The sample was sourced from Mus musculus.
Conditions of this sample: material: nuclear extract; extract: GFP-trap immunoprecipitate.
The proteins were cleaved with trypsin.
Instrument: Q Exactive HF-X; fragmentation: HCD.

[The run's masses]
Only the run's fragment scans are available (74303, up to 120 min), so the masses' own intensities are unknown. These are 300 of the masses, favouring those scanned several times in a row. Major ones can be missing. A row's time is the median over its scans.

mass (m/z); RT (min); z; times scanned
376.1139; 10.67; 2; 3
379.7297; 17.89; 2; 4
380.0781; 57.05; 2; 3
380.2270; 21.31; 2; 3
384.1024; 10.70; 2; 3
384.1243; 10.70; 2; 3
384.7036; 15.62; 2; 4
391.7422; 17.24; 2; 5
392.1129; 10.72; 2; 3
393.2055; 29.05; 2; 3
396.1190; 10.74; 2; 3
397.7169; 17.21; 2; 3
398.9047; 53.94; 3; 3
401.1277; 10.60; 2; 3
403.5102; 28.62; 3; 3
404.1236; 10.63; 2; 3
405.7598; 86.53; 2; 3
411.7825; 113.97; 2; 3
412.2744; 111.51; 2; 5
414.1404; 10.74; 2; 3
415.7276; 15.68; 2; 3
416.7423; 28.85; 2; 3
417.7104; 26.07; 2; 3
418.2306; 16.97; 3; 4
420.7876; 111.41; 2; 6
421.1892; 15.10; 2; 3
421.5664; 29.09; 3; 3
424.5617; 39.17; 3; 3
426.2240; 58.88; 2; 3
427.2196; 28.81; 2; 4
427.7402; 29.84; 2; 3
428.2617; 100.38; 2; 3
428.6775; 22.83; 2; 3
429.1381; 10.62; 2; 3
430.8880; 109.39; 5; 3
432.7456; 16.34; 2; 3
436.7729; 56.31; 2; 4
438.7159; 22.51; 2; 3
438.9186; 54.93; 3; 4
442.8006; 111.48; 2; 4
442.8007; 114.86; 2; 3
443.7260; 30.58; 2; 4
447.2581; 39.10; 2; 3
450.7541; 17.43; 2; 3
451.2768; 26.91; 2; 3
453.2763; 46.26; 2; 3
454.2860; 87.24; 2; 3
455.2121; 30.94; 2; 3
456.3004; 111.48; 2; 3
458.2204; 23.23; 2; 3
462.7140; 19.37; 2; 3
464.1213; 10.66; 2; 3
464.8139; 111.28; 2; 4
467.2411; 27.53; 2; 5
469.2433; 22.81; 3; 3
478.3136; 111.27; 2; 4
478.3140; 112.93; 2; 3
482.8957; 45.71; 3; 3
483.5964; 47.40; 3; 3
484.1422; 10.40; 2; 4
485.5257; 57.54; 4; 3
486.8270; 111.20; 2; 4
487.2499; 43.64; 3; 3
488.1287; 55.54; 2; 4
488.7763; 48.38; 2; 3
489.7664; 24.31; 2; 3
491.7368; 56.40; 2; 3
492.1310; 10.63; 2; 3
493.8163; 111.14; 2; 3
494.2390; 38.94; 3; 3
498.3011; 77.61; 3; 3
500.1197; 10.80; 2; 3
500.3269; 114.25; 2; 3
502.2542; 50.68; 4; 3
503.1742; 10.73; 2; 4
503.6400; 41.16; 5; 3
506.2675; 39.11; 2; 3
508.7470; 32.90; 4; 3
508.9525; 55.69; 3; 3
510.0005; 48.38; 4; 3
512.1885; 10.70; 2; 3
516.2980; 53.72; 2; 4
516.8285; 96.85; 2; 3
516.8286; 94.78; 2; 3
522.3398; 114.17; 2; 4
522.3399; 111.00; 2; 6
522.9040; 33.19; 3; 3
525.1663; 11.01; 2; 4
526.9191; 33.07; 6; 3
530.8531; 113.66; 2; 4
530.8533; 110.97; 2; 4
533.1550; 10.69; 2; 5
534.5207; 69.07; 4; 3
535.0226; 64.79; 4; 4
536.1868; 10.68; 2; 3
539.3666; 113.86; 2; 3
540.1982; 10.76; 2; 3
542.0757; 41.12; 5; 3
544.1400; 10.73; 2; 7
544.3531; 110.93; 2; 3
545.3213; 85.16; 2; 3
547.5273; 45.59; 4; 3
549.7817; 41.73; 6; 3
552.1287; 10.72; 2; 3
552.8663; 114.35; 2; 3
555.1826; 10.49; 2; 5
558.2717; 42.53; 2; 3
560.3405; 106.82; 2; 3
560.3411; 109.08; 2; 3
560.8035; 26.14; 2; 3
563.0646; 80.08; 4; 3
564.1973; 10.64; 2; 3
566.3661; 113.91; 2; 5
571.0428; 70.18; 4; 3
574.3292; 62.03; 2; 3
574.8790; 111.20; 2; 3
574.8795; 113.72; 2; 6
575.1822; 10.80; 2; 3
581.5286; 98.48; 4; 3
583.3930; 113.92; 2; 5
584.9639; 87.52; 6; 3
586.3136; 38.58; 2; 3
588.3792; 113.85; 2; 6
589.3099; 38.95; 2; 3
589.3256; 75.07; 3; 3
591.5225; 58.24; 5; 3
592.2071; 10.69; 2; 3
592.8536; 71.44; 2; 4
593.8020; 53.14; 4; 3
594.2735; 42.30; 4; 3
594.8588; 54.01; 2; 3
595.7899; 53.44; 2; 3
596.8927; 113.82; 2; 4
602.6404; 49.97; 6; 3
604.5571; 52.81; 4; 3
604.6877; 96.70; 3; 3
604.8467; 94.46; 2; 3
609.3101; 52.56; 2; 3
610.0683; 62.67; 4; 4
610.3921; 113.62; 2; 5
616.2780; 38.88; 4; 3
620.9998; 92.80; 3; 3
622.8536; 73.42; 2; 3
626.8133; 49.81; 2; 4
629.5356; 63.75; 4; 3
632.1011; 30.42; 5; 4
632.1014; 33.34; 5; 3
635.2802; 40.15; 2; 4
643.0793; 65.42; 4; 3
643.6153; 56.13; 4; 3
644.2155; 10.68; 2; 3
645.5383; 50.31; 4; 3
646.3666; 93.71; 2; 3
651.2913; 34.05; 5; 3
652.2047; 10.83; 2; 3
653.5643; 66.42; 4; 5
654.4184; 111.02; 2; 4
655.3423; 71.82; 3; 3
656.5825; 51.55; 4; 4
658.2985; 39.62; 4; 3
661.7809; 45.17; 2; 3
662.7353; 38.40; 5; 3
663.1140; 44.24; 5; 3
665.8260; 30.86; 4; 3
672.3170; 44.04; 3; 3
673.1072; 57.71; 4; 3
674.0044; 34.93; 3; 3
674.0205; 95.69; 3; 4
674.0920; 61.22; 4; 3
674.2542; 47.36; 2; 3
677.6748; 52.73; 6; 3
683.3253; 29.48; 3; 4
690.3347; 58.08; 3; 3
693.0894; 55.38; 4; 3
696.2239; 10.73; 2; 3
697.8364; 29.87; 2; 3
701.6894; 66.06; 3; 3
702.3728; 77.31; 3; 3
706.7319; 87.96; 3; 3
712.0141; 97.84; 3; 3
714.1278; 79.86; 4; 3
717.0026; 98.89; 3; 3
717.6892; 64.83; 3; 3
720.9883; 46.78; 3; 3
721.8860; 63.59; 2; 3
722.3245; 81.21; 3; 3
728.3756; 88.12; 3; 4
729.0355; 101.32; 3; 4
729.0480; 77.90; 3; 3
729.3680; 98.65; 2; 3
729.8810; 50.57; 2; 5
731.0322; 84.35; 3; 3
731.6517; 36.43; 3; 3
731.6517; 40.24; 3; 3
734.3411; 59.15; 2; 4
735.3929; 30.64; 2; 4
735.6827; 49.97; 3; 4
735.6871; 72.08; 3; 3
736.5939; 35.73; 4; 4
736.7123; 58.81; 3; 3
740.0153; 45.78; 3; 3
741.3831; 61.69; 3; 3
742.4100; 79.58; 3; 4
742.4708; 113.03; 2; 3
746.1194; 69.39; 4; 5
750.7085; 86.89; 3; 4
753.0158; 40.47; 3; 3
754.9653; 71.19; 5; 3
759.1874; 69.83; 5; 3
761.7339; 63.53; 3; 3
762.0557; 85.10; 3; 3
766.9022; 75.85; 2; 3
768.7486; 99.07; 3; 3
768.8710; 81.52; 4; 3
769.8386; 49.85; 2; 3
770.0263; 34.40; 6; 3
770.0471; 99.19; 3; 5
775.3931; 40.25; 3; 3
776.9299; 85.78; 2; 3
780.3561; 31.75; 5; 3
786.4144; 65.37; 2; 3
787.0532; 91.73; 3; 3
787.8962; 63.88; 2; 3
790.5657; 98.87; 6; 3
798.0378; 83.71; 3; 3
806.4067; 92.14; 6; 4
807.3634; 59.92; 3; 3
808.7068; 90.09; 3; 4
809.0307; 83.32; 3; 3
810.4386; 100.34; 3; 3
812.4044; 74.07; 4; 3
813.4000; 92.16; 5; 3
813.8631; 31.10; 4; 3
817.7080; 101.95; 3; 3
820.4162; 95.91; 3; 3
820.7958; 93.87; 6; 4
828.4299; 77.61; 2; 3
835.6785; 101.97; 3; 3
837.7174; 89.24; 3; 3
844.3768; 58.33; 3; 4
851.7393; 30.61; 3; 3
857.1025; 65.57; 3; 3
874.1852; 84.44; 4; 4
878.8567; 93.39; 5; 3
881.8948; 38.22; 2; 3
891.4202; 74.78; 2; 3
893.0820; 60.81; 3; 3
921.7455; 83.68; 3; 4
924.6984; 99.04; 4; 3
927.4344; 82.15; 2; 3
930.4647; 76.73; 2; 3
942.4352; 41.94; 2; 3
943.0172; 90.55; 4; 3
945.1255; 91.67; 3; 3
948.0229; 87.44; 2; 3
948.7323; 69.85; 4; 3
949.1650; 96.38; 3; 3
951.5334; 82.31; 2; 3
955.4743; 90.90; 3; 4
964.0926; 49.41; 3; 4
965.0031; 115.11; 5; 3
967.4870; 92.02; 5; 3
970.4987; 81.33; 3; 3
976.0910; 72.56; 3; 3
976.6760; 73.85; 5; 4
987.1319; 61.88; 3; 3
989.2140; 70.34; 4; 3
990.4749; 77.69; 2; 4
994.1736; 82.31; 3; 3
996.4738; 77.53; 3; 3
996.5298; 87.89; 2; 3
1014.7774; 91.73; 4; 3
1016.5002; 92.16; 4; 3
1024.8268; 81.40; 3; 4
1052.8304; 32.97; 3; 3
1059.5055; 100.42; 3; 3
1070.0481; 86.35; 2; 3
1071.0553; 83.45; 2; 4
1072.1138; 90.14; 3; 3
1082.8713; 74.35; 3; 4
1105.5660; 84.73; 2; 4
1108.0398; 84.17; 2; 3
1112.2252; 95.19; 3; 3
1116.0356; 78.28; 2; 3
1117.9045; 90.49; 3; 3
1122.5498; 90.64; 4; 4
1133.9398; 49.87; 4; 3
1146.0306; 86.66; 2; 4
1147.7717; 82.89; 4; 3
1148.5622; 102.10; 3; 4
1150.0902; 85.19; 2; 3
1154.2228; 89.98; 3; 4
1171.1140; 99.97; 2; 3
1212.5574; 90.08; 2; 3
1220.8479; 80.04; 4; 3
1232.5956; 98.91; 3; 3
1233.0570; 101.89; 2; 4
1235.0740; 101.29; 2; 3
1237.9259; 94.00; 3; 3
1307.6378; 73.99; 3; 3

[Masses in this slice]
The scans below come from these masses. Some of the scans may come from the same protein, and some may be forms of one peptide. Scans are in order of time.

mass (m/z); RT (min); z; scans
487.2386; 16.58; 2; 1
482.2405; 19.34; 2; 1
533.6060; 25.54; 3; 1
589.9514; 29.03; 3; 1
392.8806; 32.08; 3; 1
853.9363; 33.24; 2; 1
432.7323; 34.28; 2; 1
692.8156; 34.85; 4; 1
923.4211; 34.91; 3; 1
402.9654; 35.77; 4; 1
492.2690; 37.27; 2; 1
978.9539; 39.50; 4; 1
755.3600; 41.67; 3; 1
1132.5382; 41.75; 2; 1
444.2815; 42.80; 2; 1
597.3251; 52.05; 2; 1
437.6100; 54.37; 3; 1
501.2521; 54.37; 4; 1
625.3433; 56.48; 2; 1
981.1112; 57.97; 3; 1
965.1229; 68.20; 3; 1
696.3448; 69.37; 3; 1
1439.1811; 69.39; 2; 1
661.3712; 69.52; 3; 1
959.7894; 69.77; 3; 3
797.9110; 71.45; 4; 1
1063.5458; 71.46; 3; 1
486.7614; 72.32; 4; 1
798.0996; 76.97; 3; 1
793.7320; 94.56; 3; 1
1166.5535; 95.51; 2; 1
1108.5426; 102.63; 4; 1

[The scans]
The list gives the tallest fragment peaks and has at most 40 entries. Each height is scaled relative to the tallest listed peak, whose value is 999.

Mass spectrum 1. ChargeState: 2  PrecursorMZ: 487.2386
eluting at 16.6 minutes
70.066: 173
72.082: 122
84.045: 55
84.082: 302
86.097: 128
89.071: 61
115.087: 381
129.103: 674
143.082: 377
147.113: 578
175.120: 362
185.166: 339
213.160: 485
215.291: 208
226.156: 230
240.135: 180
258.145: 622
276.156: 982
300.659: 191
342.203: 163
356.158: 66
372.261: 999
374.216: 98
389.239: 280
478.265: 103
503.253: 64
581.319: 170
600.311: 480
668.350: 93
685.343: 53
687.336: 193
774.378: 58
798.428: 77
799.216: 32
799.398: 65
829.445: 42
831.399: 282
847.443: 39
Assignments: y1 175.120; y4 374.216; y5 503.253; y6 600.311; y6^2+ 300.659; y7 687.336; y8 774.378; y9 831.399; b2 143.082; b5-H2O 356.158; a2 115.087; immonium P 70.066; immonium E-H2O 84.045
Match: AAGSSPEAGAR
Certainty: near certain
Could also be: none close

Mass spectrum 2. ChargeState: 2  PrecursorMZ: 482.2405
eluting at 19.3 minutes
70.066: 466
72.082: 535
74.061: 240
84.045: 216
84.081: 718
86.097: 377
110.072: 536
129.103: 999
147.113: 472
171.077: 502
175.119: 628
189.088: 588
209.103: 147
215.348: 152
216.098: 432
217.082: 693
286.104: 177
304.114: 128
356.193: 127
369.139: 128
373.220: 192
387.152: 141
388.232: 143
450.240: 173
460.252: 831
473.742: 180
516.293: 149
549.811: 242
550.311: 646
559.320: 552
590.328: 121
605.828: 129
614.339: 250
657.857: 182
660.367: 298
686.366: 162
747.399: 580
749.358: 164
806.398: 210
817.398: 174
Assignments: y1 175.119; y3 373.220; y4 460.252; y5 559.320; y6 660.367; y7 747.399; b2 217.082; b3 304.114; y3-NH3 356.193; b3-H2O 286.104; b4-H2O 387.152; a1 74.061; a2 189.088; immonium P 70.066; immonium V 72.082
Match: TDSTVSPTR
Certainty: near certain
Could also be: none close

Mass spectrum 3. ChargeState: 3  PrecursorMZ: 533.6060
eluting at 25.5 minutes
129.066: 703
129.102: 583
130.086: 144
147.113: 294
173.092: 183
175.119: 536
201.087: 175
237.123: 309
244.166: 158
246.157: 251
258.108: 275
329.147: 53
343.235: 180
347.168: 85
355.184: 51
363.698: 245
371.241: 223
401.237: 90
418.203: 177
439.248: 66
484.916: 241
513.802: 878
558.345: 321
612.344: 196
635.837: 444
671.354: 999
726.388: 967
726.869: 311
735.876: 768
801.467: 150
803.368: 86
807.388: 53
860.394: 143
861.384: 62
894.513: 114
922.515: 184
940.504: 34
Assignments: y1 175.119; y3 371.241; y8^2+ 513.802; y10^2+ 635.837; y11^2+ 671.354; y12^2+ 735.876; b2 129.066; b3 258.108; b4 329.147; y12-H2O^2+ 726.869; internal-AE-CO 173.092; internal-AE 201.087
Match: GAEAEDWRQGKPVR
Certainty: very likely
Could also be: none close

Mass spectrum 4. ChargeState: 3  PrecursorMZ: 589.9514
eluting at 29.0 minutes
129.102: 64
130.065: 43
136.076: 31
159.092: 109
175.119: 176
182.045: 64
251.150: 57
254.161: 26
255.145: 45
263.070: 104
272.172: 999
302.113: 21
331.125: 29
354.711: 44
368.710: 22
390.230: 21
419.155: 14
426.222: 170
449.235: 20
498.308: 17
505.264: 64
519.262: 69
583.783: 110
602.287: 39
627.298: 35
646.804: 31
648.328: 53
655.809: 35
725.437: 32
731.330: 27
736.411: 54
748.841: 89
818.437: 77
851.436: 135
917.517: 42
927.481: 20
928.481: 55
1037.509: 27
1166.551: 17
Assignments: y1 175.119; y2 272.172; y6 602.287; y7 731.330; b4 498.308; b6 736.411; b6^2+ 368.710; b7 851.436; b7^2+ 426.222; b8 1037.509; b8^2+ 519.262; b9 1166.551; b9^2+ 583.783; b10^2+ 627.298; b11^2+ 655.809; b13^2+ 748.841; y2-H2O 254.161; y2-NH3 255.145; b11-H2O^2+ 646.804; internal-DW 302.113; internal-SGAD 331.125; immonium W 159.092
Match: LVRETHDWESGADPR
Certainty: near certain
Could also be: none close

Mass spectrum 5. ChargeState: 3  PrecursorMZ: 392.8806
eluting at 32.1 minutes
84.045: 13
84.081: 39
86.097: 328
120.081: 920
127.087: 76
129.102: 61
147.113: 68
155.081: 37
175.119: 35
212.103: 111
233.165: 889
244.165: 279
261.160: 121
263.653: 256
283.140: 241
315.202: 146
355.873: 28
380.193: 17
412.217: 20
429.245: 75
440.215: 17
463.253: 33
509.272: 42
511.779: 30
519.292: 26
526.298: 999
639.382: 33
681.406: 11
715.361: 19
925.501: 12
Assignments: y1 175.119; y5 715.361; y7 925.501; y7^2+ 463.253; y8^2+ 511.779; b2 155.081; a2 127.087; immonium Q-NH3 84.045; immonium L/I 86.097; immonium F 120.081
Match: GPPPLFQQHR
Certainty: very likely
Could also be: none close
Likely also present: FLPNAPK [z=2] - y1 147.113; y2 244.165; b2 261.160; y3 315.202; y4 429.245; y5 526.298; y6 639.382

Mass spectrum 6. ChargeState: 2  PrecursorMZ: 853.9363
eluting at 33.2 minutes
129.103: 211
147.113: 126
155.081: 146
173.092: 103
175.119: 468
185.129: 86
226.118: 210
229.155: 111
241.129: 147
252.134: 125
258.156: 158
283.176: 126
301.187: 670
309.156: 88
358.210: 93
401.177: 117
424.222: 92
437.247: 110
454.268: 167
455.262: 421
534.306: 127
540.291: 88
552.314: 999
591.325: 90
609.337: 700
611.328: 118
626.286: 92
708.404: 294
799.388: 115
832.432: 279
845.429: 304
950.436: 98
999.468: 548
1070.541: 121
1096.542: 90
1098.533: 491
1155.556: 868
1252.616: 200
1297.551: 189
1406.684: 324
Assignments: y1 147.113; y3 301.187; y4 358.210; y5 455.262; y6 552.314; y7 609.337; y8 708.404; y12 1096.542; b2 258.156; b5 540.291; b6 611.328; b8 799.388; b10 999.468; b11 1098.533; b12 1155.556; b13 1252.616; b15 1406.684; y1-H2O 129.103; y3-H2O 283.176; b2-NH3 241.129; a11 1070.541; p-NH3^2+ 845.429; internal-GP 155.081; internal-PQ 226.118; internal-GPP 252.134; internal-GPPG 309.156
Match: TRGPQAGMAEVGPPGPGK
Certainty: near certain
Could also be: none close

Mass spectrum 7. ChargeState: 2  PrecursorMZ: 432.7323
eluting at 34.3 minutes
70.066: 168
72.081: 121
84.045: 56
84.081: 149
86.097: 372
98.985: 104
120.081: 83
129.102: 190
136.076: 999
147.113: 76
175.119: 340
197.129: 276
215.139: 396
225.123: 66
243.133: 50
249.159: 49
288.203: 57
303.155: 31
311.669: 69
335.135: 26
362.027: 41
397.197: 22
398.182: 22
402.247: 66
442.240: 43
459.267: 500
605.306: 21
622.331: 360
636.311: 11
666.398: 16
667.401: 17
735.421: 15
Assignments: y1 175.119; y2 288.203; y3 402.247; y4 459.267; y5 622.331; y5^2+ 311.669; y6 735.421; b2 243.133; y4-NH3 442.240; y5-NH3 605.306; y5-NH3^2+ 303.155; b2-H2O 225.123; a2 215.139; internal-YGN 335.135; immonium E-H2O 84.045; immonium L/I 86.097; immonium Y 136.076
Match: ELYGNIR
Certainty: near certain
Could also be: none close

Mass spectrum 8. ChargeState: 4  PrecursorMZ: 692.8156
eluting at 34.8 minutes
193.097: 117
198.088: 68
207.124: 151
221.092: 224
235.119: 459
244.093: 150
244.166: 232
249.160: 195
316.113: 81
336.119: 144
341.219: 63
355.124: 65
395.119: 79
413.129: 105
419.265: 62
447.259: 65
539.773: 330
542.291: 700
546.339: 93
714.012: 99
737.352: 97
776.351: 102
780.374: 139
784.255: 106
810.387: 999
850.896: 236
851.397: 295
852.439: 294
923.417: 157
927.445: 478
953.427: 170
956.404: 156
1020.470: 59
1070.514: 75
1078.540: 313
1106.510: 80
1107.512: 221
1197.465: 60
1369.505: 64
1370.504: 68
Assignments: y7 852.439; y9 1078.540; y9^2+ 539.773; y14^2+ 810.387; y16^2+ 927.445; y20^3+ 737.352; y21^3+ 780.374; b2 244.093; b4-NH3 413.129; p^3+ 923.417; internal-GEE 316.113
Match: QDGEEADGIPHPYGSHPENLANHQR
Certainty: very likely
Could also be: none close

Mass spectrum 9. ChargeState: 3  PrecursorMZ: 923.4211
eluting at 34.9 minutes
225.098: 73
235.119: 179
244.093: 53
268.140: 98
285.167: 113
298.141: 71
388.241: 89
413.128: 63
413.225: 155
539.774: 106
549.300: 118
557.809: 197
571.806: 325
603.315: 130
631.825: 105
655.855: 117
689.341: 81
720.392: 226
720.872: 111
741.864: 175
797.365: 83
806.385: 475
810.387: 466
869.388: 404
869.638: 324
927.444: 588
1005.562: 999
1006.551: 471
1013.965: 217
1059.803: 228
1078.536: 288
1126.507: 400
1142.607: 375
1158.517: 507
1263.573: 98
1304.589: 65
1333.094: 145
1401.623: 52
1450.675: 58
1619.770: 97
Same neutral mass as scan 8, in a different charge state and at about the same time. Shared peaks include that scan's b2, y9, y9^2+, y14^2+ and y16^2+.
Assignments: y9 1078.536; y9^2+ 539.774; y14 1619.770; y14^2+ 810.387; y16^2+ 927.444; b2 244.093; y2-H2O 285.167; b4-NH3 413.128
Match: QDGEEADGIPHPYGSHPENLANHQR
Certainty: toss-up
Could also be: none close

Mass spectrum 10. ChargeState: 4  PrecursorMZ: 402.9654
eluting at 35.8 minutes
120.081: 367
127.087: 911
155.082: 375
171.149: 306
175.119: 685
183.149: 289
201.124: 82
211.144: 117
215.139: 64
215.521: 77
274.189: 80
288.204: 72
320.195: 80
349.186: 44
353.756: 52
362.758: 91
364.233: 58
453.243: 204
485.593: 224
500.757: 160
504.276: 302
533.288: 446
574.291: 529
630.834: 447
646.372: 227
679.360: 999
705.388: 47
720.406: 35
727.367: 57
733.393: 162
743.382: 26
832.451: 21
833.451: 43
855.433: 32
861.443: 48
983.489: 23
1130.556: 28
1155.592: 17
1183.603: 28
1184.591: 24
Relative to scan 5, the neutral mass is about 432.21 Da heavier. Recurring here: scan 5's b2 and y1. Shifted by that mass, divided by the ion's charge: that scan's y7^2+ to 679.360 (y10^2+ here).
Assignments: y1 175.119; y7^2+ 500.757; y8^2+ 574.291; y9^2+ 630.834; y10^2+ 679.360; y10^3+ 453.243; y11^3+ 485.593; b2 155.082; b4 349.186; y5-NH3 727.367; y7-NH3 983.489; y8-NH3 1130.556; a2 127.087; internal-PL-CO 183.149; internal-PL 211.144; immonium F 120.081
Match: GPPPLFQQHRFER
Certainty: near certain
Could also be: none close

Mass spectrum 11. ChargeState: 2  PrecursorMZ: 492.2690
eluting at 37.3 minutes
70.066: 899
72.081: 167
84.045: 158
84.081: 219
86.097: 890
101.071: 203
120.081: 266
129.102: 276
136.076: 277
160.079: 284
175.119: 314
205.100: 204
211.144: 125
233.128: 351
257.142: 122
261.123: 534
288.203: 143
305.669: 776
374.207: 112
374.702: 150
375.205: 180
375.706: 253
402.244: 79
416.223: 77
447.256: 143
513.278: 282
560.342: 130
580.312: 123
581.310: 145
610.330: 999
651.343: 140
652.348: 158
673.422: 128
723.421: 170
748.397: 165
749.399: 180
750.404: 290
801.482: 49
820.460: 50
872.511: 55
Assignments: y1 175.119; y4 416.223; y5 513.278; y5^2+ 257.142; y6 610.330; y6^2+ 305.669; y7 723.421; y8 820.460; b2 261.123; b3 374.207; a2 233.128; internal-PL 211.144; immonium P 70.066; immonium L/I 86.097; immonium Y 136.076
Match: YPLPPPSGR
Certainty: near certain
Could also be: none close

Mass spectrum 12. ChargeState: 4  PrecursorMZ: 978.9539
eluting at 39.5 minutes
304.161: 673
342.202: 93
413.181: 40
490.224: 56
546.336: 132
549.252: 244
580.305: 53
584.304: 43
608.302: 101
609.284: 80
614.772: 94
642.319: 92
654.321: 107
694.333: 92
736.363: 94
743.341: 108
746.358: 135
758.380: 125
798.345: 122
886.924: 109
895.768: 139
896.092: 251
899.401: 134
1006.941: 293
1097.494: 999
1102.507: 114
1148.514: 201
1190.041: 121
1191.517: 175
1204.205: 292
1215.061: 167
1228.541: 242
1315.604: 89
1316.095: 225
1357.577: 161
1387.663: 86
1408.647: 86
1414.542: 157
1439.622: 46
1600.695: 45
Assignments: y2 304.161; y4 490.224; y7 798.345; y8 899.401; y10 1097.494; y10^2+ 549.252; y11 1228.541; y11^2+ 614.772; y12 1357.577; y13^2+ 743.341; y14 1600.695; y17^2+ 1006.941; y28^3+ 1102.507; b3 342.202; b5 608.302; b6 736.363; b10^2+ 609.284; b12 1387.663; b12^2+ 694.333; b13^2+ 758.380; b15^2+ 886.924; b23^2+ 1408.647; a5 580.305; internal-PWE 413.181
Match: DLLEHQQSHEGLKQEQPWEDKEMPTTNGHADER
Certainty: near certain
Could also be: none close

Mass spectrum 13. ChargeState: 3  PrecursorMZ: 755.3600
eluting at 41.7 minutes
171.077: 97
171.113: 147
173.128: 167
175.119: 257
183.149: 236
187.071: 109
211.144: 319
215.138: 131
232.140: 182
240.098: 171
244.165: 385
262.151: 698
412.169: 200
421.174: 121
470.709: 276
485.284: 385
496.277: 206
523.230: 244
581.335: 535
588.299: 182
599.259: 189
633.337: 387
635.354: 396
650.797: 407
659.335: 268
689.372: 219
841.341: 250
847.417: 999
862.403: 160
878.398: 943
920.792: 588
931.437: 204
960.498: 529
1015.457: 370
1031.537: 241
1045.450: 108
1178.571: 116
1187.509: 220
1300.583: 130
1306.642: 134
Assignments: y2 244.165; y5 588.299; y6 659.335; y8 847.417; y9 960.498; y10 1031.537; y13 1306.642; b12 1045.450; b3-NH3 240.098; b10-H2O 841.341
Match: QGAGEGGQSSVSSTALTSAENTPK
Certainty: very likely
Could also be: none close

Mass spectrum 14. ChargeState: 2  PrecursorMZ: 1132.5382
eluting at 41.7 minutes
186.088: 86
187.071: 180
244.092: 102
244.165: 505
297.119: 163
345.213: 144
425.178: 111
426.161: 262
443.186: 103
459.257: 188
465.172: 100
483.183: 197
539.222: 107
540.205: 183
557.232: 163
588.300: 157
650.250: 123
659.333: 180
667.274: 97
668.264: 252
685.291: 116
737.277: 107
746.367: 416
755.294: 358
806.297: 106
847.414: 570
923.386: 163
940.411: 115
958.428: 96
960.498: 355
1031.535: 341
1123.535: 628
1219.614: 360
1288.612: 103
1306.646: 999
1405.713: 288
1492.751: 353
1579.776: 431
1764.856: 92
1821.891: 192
Same neutral mass as scan 13, at another charge and at about the same time. Recurring here: that scan's y2, y5, y6, y8, y9, y10 and y13.
Assignments: y2 244.165; y3 345.213; y4 459.257; y5 588.300; y6 659.333; y7 746.367; y8 847.414; y9 960.498; y10 1031.535; y12 1219.614; y13 1306.646; y14 1405.713; y15 1492.751; y16 1579.776; y18 1764.856; y19 1821.891; b2 186.088; b5 443.186; b7 557.232; b8 685.291; b11 958.428; b4-NH3 297.119; b5-H2O 425.178; b5-NH3 426.161; b6-NH3 483.183; b7-H2O 539.222; b7-NH3 540.205; b8-H2O 667.274; b8-NH3 668.264; b9-NH3 755.294; b11-H2O 940.411; p-H2O^2+ 1123.535; internal-GE 187.071; internal-EN 244.092
Match: QGAGEGGQSSVSSTALTSAENTPK
Certainty: near certain
Could also be: none close

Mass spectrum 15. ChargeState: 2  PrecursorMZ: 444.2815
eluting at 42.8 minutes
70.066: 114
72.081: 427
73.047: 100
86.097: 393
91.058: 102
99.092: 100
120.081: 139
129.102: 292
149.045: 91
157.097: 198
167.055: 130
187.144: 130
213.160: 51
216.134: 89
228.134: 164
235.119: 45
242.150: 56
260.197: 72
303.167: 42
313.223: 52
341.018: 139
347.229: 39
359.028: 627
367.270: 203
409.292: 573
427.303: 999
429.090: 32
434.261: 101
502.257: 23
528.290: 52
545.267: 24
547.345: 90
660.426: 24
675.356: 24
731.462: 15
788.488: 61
Assignments: y2 260.197; y3 347.229; y4 434.261; y5 547.345; y6 660.426; y7 731.462; y8 788.488; b2 157.097; b3 228.134; a2 129.102; internal-GAI 242.150; internal-SSK 303.167; immonium V 72.081; immonium L/I 86.097
Match: VGAIISSKI
Certainty: near certain
Could also be: none close

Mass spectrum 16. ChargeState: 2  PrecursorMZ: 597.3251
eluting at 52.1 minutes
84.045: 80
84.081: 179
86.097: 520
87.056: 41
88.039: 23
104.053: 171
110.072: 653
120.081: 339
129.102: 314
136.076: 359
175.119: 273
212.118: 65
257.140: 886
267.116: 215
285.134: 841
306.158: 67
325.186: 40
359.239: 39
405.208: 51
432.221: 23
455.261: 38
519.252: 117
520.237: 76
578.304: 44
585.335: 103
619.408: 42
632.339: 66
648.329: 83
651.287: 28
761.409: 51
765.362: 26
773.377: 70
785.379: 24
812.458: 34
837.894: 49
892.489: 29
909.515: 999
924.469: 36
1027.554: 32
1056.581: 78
Assignments: y1 175.119; y3 359.239; y5 585.335; y7 812.458; y8 909.515; y8^2+ 455.261; y9 1056.581; b2 285.134; y8-NH3 892.489; a2 257.140; internal-PNL 325.186; immonium E-H2O 84.045; immonium L/I 86.097; immonium N 87.056; immonium H 110.072; immonium F 120.081
Match: HFPNLPELAR
Certainty: near certain
Could also be: none close

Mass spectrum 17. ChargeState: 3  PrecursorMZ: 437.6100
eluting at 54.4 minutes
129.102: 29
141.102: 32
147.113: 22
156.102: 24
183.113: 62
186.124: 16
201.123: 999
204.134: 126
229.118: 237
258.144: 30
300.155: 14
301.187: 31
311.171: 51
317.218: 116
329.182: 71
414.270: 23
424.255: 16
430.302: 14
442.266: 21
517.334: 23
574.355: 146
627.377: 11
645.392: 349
Assignments: y1 147.113; y2 204.134; y3 317.218; y4 430.302; y5 517.334; y1-H2O 129.102; y2-H2O 186.124; b2-NH3 183.113
Match: KAPNKALASILGK
Certainty: very likely
Could also be: none close

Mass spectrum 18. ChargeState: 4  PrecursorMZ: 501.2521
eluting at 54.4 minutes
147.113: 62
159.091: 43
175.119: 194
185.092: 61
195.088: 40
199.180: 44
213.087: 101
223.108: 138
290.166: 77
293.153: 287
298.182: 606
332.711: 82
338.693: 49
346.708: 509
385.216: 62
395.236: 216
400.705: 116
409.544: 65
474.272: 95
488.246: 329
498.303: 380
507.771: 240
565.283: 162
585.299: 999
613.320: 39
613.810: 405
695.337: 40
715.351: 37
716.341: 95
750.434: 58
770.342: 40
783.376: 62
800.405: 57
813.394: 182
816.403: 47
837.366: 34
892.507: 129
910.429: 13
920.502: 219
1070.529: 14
Assignments: y1 175.119; y6 800.405; y6^2+ 400.705; y8^2+ 507.771; y9^2+ 565.283; y10^2+ 613.810; y10^3+ 409.544; y11^2+ 695.337; b6 613.320; y6-NH3 783.376
Match: AALEEVYPDLTPEENRR
Certainty: very likely
Could also be: none close

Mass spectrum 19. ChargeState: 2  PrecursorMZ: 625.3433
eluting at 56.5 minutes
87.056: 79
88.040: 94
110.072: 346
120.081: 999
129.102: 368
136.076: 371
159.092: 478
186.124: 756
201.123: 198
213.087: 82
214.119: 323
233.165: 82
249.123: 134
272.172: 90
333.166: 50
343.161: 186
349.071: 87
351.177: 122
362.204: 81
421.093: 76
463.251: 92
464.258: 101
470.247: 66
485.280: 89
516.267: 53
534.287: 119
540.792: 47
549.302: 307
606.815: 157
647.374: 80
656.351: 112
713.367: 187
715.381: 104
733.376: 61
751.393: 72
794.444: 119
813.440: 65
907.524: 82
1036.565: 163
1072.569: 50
Assignments: y3 362.204; y4 463.251; y5 534.287; y6 647.374; y7 794.444; y8 907.524; y9 1036.565; b2 214.119; b3 343.161; y1-H2O 129.102; a1 87.056; a2 186.124; immonium F 120.081
Match: NVELFIATSQK
Certainty: near certain
Could also be: none close

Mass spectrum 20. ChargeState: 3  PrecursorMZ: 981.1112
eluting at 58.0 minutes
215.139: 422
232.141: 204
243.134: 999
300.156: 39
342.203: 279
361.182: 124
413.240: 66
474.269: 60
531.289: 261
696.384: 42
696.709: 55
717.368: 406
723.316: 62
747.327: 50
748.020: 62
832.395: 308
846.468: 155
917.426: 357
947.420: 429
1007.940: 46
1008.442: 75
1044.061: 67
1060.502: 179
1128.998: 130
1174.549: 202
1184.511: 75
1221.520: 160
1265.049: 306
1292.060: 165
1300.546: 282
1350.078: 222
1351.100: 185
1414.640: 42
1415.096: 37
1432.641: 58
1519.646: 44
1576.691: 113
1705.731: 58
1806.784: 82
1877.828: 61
Assignments: y2 232.141; y3 361.182; y4 474.269; y5 531.289; y6 717.368; y7 832.395; y8 947.420; y9 1060.502; y10 1174.549; y12 1432.641; y14 1576.691; y15 1705.731; y16 1806.784; y17 1877.828; y18^2+ 1007.940; y21^2+ 1128.998; y23^2+ 1221.520; y24^2+ 1265.049; b2 243.134; b3 342.203; b4 413.240; y22-NH3^2+ 1184.511; y25-NH3^2+ 1292.060; a2 215.139; internal-EVA 300.156; y18^2+ isotope 1008.442
Match: LEVASGQGGQHATEGSEENLDDWGLEGR
Certainty: near certain
Could also be: none close

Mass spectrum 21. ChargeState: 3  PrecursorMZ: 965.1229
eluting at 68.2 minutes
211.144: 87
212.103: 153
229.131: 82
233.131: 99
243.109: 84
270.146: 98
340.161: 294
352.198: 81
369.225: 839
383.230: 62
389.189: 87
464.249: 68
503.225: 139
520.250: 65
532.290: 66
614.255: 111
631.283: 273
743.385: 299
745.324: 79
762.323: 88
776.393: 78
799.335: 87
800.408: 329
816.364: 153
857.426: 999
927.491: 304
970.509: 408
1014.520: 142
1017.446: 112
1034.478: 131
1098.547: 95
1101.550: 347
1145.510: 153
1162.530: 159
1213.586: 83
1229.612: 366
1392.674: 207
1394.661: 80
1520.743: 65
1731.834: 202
Assignments: y3 369.225; y4 532.290; y7 743.385; y8 800.408; y9 857.426; y10 970.509; y11 1101.550; y12 1229.612; y13 1392.674; y14 1520.743; y16 1731.834; b3 389.189; b4 503.225; b5 631.283; b6 745.324; b7 816.364; b9 1034.478; b10 1162.530; y3-NH3 352.198; b5-NH3 614.255; b7-NH3 799.335; b9-NH3 1017.446; b10-NH3 1145.510; a2 233.131; internal-PN 212.103; internal-QN 243.109; internal-QPN 340.161; internal-PNQYQM 762.323
Match: M(ox)IQNQNAAFQPNQYQMLGGPGGYPPR
Certainty: near certain
Could also be: none close

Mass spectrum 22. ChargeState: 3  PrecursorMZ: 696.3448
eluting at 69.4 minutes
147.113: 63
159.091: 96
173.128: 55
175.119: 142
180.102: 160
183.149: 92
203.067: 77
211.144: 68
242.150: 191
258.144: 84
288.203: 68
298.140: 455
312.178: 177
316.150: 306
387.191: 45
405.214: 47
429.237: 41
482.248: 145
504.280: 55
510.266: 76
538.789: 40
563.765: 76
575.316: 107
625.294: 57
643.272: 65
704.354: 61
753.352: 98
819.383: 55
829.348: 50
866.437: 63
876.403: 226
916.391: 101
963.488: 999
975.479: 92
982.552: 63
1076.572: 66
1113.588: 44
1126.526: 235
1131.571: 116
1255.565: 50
Assignments: y1 175.119; y2 312.178; y5 643.272; y6 829.348; y7 916.391; y9 1126.526; y9^2+ 563.765; y10 1255.565; b2 242.150; b3 405.214; b5 575.316; internal-AVS 258.144; immonium W 159.091
Match: LQYAVSGLEPLSWSEDHR
Certainty: near certain
Could also be: none close
Likely also present: VGNIEIKDLMVGDEASELR [z=3] - y2 288.203; y4 504.280; y6 704.354; y7 819.383; y8 876.403; y9 975.479; b9 982.552

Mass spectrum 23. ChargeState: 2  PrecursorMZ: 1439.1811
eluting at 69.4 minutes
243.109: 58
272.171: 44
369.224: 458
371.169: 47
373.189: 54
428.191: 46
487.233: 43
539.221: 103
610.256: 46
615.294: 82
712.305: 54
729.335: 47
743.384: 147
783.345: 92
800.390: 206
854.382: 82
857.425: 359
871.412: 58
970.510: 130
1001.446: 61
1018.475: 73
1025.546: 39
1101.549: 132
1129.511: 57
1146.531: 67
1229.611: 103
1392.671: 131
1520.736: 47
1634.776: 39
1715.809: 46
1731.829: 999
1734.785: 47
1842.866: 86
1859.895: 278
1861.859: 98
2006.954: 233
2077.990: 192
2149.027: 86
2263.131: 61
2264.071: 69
Relative to scan 21, the neutral mass is about 16.00 Da lighter. The peaks in common include that scan's y7, y9, y10, y11, y12, y13, y14 and y16. Moved by the same mass: scan 21's b3 to 373.189, b4 to 487.233, b5 to 615.294, b6 to 729.335, b9 to 1018.475.
Assignments: y2 272.171; y3 369.224; y7 743.384; y9 857.425; y10 970.510; y11 1101.549; y12 1229.611; y13 1392.671; y14 1520.736; y15 1634.776; y16 1731.829; y17 1859.895; y18 2006.954; y20 2149.027; b3 373.189; b4 487.233; b5 615.294; b6 729.335; b8 871.412; b9 1018.475; b10 1146.531; y17-NH3 1842.866; b6-NH3 712.305; b7-NH3 783.345; b8-NH3 854.382; b9-NH3 1001.446; b10-NH3 1129.511; internal-QN 243.109; internal-QNQ 371.169; internal-NQNA 428.191
Match: MIQNQNAAFQPNQYQMLGGPGGYPPR
Certainty: near certain
Could also be: none close

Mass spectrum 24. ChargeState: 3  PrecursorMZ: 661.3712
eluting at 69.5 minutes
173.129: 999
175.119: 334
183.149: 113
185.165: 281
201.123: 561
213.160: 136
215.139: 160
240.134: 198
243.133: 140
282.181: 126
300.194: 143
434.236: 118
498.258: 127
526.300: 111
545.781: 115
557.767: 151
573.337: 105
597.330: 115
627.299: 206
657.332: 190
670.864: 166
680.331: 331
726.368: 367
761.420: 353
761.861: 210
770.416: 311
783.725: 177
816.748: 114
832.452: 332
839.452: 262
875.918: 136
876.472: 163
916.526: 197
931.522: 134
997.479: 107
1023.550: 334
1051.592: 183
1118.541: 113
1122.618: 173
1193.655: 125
Assignments: y1 175.119; y5 573.337; y7 761.420; y8 832.452; y9 931.522; b6 657.332; b7 770.416; b8^2+ 434.236; b10 1051.592; b10^2+ 526.300; internal-PLA 282.181
Match: SRLGNELPLAVASTADLVR
Certainty: very likely
Could also be: none close

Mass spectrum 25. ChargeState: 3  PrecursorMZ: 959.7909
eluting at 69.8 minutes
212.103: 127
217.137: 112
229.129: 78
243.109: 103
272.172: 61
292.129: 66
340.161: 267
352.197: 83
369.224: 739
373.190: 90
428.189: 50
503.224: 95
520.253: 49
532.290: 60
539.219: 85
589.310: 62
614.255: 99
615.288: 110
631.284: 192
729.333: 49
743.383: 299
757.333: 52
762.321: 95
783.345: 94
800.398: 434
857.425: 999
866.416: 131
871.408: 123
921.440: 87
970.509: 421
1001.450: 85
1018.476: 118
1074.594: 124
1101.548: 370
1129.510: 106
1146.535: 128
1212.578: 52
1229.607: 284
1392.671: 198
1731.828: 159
The same neutral mass as scan 23, at another charge and at about the same time. Shared peaks include that scan's y3, y7, y9, y10, y11, y12, y13 and y16.
Assignments: y2 272.172; y3 369.224; y4 532.290; y5 589.310; y7 743.383; y8 800.398; y9 857.425; y10 970.509; y11 1101.548; y12 1229.607; y13 1392.671; y16 1731.828; y16^2+ 866.416; b3 373.190; b5 615.288; b6 729.333; b8 871.408; b9 1018.476; b10 1146.535; y3-NH3 352.197; y12-NH3 1212.578; b7-NH3 783.345; b9-NH3 1001.450; b10-NH3 1129.510; a2 217.137; internal-PN 212.103; internal-QN 243.109; internal-QY 292.129; internal-QPN 340.161; internal-NQNA 428.189; internal-PNQY 503.224; internal-PNQYQ 631.284; internal-PNQYQM 762.321
Match: MIQNQNAAFQPNQYQMLGGPGGYPPR
Certainty: near certain
Could also be: none close

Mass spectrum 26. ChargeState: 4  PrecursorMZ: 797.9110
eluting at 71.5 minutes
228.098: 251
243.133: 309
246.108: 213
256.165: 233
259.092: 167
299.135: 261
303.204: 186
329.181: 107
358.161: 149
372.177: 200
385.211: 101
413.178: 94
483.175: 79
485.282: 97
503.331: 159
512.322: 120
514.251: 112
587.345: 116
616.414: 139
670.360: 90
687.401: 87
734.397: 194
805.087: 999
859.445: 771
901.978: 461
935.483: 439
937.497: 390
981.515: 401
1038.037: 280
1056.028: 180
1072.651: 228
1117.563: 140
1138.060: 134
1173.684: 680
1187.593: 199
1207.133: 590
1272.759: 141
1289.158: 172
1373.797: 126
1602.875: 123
Assignments: y3 303.204; y20^3+ 734.397; y22^2+ 1207.133; y22^3+ 805.087; y23^3+ 859.445; y25^3+ 935.483; b3 256.165; b4 385.211; b5 514.251; internal-EEV 358.161; internal-LEE 372.177
Match: AALEEVYPDLTPEENRRNSLGGDVLFVGK
Certainty: very likely
Could also be: none close

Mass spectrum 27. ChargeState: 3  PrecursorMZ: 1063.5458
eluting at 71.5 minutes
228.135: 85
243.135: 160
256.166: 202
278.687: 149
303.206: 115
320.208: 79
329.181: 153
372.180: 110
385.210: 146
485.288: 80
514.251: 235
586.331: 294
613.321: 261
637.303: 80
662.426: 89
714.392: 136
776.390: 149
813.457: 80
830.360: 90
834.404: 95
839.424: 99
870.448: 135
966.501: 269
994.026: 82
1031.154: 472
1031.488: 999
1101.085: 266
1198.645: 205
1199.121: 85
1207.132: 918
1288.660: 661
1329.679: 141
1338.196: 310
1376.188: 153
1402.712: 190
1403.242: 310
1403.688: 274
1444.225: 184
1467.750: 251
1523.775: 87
The same neutral mass as scan 26, at another charge and at about the same time. Recurring here: that scan's b3, b4, b5, y3 and y22^2+.
Assignments: y3 303.206; y6 662.426; y18^2+ 994.026; y20^2+ 1101.085; y22^2+ 1207.132; y23^2+ 1288.660; y24^2+ 1338.196; y25^2+ 1402.712; y27^2+ 1523.775; b3 256.166; b4 385.210; b5 514.251; b6 613.321; b7 776.390; y24-NH3^2+ 1329.679; internal-LGG 228.135; internal-LE 243.135; internal-LEE 372.180
Match: AALEEVYPDLTPEENRRNSLGGDVLFVGK
Certainty: very likely
Could also be: none close

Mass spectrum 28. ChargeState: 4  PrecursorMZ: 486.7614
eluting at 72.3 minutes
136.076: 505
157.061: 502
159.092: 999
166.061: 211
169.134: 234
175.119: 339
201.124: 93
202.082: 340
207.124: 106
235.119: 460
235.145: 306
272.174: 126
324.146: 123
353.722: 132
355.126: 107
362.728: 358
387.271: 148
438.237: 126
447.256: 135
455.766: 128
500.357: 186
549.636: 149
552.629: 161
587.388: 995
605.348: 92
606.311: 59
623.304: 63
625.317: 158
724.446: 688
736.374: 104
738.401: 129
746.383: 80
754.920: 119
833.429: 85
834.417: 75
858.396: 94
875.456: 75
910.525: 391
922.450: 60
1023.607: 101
Assignments: y1 175.119; y3 387.271; y4 500.357; y5 587.388; y6 724.446; y6^2+ 362.728; y7 910.525; y7^2+ 455.766; y8 1023.607; y9^2+ 605.348; y12^2+ 754.920; b2 202.082; y6-H2O^2+ 353.722; y7-NH3^2+ 447.256; internal-SI 201.124; internal-PH-CO 207.124; internal-PH 235.119; internal-WH 324.146; immonium W 159.092
Match: SNPHGIEWLWHSIVIR
Certainty: near certain
Could also be: none close

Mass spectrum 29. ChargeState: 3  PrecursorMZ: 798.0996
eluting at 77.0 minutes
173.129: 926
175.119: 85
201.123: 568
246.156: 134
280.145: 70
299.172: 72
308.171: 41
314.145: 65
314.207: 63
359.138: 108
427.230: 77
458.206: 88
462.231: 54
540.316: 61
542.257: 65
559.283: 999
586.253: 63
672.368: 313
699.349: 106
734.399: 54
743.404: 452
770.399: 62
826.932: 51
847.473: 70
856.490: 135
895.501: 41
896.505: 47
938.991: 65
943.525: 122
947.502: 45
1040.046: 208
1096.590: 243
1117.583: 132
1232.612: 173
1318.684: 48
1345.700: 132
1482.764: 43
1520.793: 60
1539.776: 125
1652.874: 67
Assignments: y1 175.119; y2 246.156; y4 462.231; y5 559.283; y5^2+ 280.145; y6 672.368; y7 743.404; y8 856.490; y9 943.525; y11 1117.583; y12 1232.612; y13 1345.700; y14 1482.764; y15 1539.776; y15^2+ 770.399; y16 1652.874; y16^2+ 826.932; y18^2+ 947.502; y20^2+ 1040.046; y21^2+ 1096.590; b2 201.123; b3 314.207; y5-NH3 542.257; y18-NH3^2+ 938.991; a2 173.129; internal-LGQ 299.172; internal-LGH 308.171; internal-GQQ 314.145; internal-LGQQ 427.230
Match: TVLGQQILGHLDSSSLALPSEAR
Certainty: near certain
Could also be: none close

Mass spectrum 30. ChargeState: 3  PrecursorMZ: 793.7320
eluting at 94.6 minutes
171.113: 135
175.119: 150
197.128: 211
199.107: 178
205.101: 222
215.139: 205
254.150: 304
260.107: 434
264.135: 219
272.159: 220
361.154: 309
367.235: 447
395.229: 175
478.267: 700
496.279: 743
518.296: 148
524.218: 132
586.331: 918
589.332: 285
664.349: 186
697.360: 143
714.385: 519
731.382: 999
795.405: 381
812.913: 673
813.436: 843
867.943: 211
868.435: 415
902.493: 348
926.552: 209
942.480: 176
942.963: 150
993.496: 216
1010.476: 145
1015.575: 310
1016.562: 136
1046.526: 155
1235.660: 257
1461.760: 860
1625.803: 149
Assignments: y4 518.296; y5 589.332; y8 902.493; y9 1015.575; y11 1235.660; y13 1461.760; y13^2+ 731.382; y14^2+ 812.913; y16^2+ 942.480; b4 395.229; b5 496.279; y15-H2O^2+ 867.943; y15-NH3^2+ 868.435; b3-H2O 264.135; b5-H2O 478.267; a2 197.128; a3 254.150; a4 367.235; internal-LG 171.113; internal-LT 215.139; internal-MQ 260.107; internal-GLT 272.159; internal-TMQ 361.154; internal-TMQY 524.218
Match: (pyro)-QLGLTMQYPEGYLEALANKEK
Certainty: very likely
Could also be: none close

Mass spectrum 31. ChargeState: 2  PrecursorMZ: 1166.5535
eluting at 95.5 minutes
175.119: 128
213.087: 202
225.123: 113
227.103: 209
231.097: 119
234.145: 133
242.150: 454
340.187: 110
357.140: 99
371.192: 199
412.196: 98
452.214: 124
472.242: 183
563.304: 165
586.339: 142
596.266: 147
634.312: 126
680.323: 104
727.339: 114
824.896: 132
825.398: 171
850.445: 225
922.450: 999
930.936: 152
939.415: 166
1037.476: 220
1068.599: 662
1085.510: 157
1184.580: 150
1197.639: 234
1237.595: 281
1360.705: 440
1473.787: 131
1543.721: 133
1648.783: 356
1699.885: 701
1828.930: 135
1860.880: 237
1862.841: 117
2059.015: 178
Assignments: y2 234.145; y5 563.304; y7 825.398; y8 922.450; y9 1037.476; y11 1237.595; y14 1648.783; y14^2+ 824.896; y16 1860.880; y16^2+ 930.936; b2 242.150; b3 371.192; b4 472.242; b2-NH3 225.123; internal-PD 213.087; internal-ET 231.097; internal-PWQ 412.196; internal-PWQSLD 727.339
Match: LQETPDPWQSLDPFDSLESK
Certainty: near certain
Could also be: none close

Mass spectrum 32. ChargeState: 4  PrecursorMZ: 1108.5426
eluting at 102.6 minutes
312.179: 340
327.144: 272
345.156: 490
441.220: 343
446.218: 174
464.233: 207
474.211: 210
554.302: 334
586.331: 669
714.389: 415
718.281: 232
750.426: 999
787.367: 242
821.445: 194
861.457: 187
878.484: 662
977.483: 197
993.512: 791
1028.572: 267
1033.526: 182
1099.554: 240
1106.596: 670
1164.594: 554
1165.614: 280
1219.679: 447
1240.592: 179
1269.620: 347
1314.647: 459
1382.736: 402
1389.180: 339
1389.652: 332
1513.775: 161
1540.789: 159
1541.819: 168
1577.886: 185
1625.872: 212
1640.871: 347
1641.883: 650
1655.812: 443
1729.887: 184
Assignments: y2 312.179; y3 441.220; y4 554.302; y6 750.426; y7 878.484; y8 993.512; y9 1106.596; y10 1219.679; y11 1382.736; y12 1513.775; b3 345.156; b9 1028.572; b14 1540.789; b15 1655.812; b19^2+ 1033.526; y7-NH3 861.457; b3-H2O 327.144; b4-H2O 474.211; b11-NH3 1165.614
Match: WGTFPLGRLPGQTEDPAELMLDNYDTMYLLDQPVIEHR
Certainty: very likely
Could also be: none close

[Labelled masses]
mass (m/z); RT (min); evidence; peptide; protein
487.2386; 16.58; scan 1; AAGSSPEAGAR; Adam19
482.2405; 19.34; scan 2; TDSTVSPTR; Zfp646
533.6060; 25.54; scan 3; GAEAEDWRQGKPVR; Uhrf1
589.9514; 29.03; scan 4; LVRETHDWESGADPR; Zfp646
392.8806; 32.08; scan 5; GPPPLFQQHR; Xrn2
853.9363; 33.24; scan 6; TRGPQAGMAEVGPPGPGK; Zfp646
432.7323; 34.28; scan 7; ELYGNIR; Uhrf1
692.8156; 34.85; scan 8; QDGEEADGIPHPYGSHPENLANHQR; Zfp646
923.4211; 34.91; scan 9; QDGEEADGIPHPYGSHPENLANHQR (uncertain); Zfp646, if the peptide is right
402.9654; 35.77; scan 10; GPPPLFQQHRFER; Xrn2
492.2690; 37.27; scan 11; YPLPPPSGR; Xrn2
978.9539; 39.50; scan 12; DLLEHQQSHEGLKQEQPWEDKEMPTTNGHADER; Zfp646
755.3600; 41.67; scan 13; QGAGEGGQSSVSSTALTSAENTPK; Zfp646
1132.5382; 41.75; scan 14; QGAGEGGQSSVSSTALTSAENTPK; Zfp646
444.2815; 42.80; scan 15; VGAIISSKI; Adam19
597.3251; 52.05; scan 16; HFPNLPELAR; Zfp646
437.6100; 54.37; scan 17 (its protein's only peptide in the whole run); KAPNKALASILGK; Shc2 (rests on one peptide)
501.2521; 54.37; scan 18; AALEEVYPDLTPEENRR; Xrn2
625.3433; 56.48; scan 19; NVELFIATSQK; Ncaph2
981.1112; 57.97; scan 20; LEVASGQGGQHATEGSEENLDDWGLEGR; Zfp646
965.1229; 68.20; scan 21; M(ox)IQNQNAAFQPNQYQMLGGPGGYPPR; Xrn2
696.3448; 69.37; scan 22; LQYAVSGLEPLSWSEDHR; Gtf3c4
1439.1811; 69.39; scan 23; MIQNQNAAFQPNQYQMLGGPGGYPPR; Xrn2
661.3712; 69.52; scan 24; SRLGNELPLAVASTADLVR; Las1l
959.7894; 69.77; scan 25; MIQNQNAAFQPNQYQMLGGPGGYPPR; Xrn2
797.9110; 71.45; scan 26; AALEEVYPDLTPEENRRNSLGGDVLFVGK; Xrn2
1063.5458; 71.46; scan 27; AALEEVYPDLTPEENRRNSLGGDVLFVGK; Xrn2
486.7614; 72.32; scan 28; SNPHGIEWLWHSIVIR; Pkp2
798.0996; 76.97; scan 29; TVLGQQILGHLDSSSLALPSEAR; Pkp2
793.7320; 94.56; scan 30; (pyro)-QLGLTMQYPEGYLEALANKEK; Uhrf1
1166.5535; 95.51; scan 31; LQETPDPWQSLDPFDSLESK; Ncaph2
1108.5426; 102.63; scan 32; WGTFPLGRLPGQTEDPAELMLDNYDTMYLLDQPVIEHR; Las1l

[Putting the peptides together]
- Scans 1 and 15: 2 peptides of Disintegrin and metalloproteinase domain-containing protein 19 (Adam19, O35674). These scans cover residues 816-826 and 912-920 of its 920 residues.
- Scans 2, 4, 6, 8, 12, 13, 14, 16 and 20: 8 peptides of Zinc finger protein 646 (Zfp646, Q6NV66). These scans cover residues 16-25, 36-60, 135-149, 300-332, 420-443, 596-604, 1360-1387 and 1586-1603 of its 1788 residues. Scan 9 may belong here too.
- Scans 3, 7 and 30: 3 peptides of E3 ubiquitin-protein ligase UHRF1 (Uhrf1, Q8VDF2). These scans cover residues 250-256, 525-538 and 604-624 of its 782 residues.
- Scans 5, 10, 11, 18, 21, 23, 25, 26 and 27: 6 peptides of 5'-3' exoribonuclease 2 (Xrn2, Q9DBR1). These scans cover residues 660-688, 871-883, 896-921 and 939-947 of its 951 residues.
- Scans 19 and 31: 2 peptides of Condensin-2 complex subunit H2 (Ncaph2, Q8BSP2). These scans cover residues 302-321 and 476-486 of its 607 residues.
- Scans 24 and 32: 2 peptides of Ribosomal biogenesis protein LAS1L (Las1l, A2BE28). These scans cover residues 63-81 and 688-725 of its 776 residues.
- Scans 28 and 29: 2 peptides of Plakophilin-2 (Pkp2, Q9CQ73). These scans cover residues 15-37 and 583-598 of its 795 residues.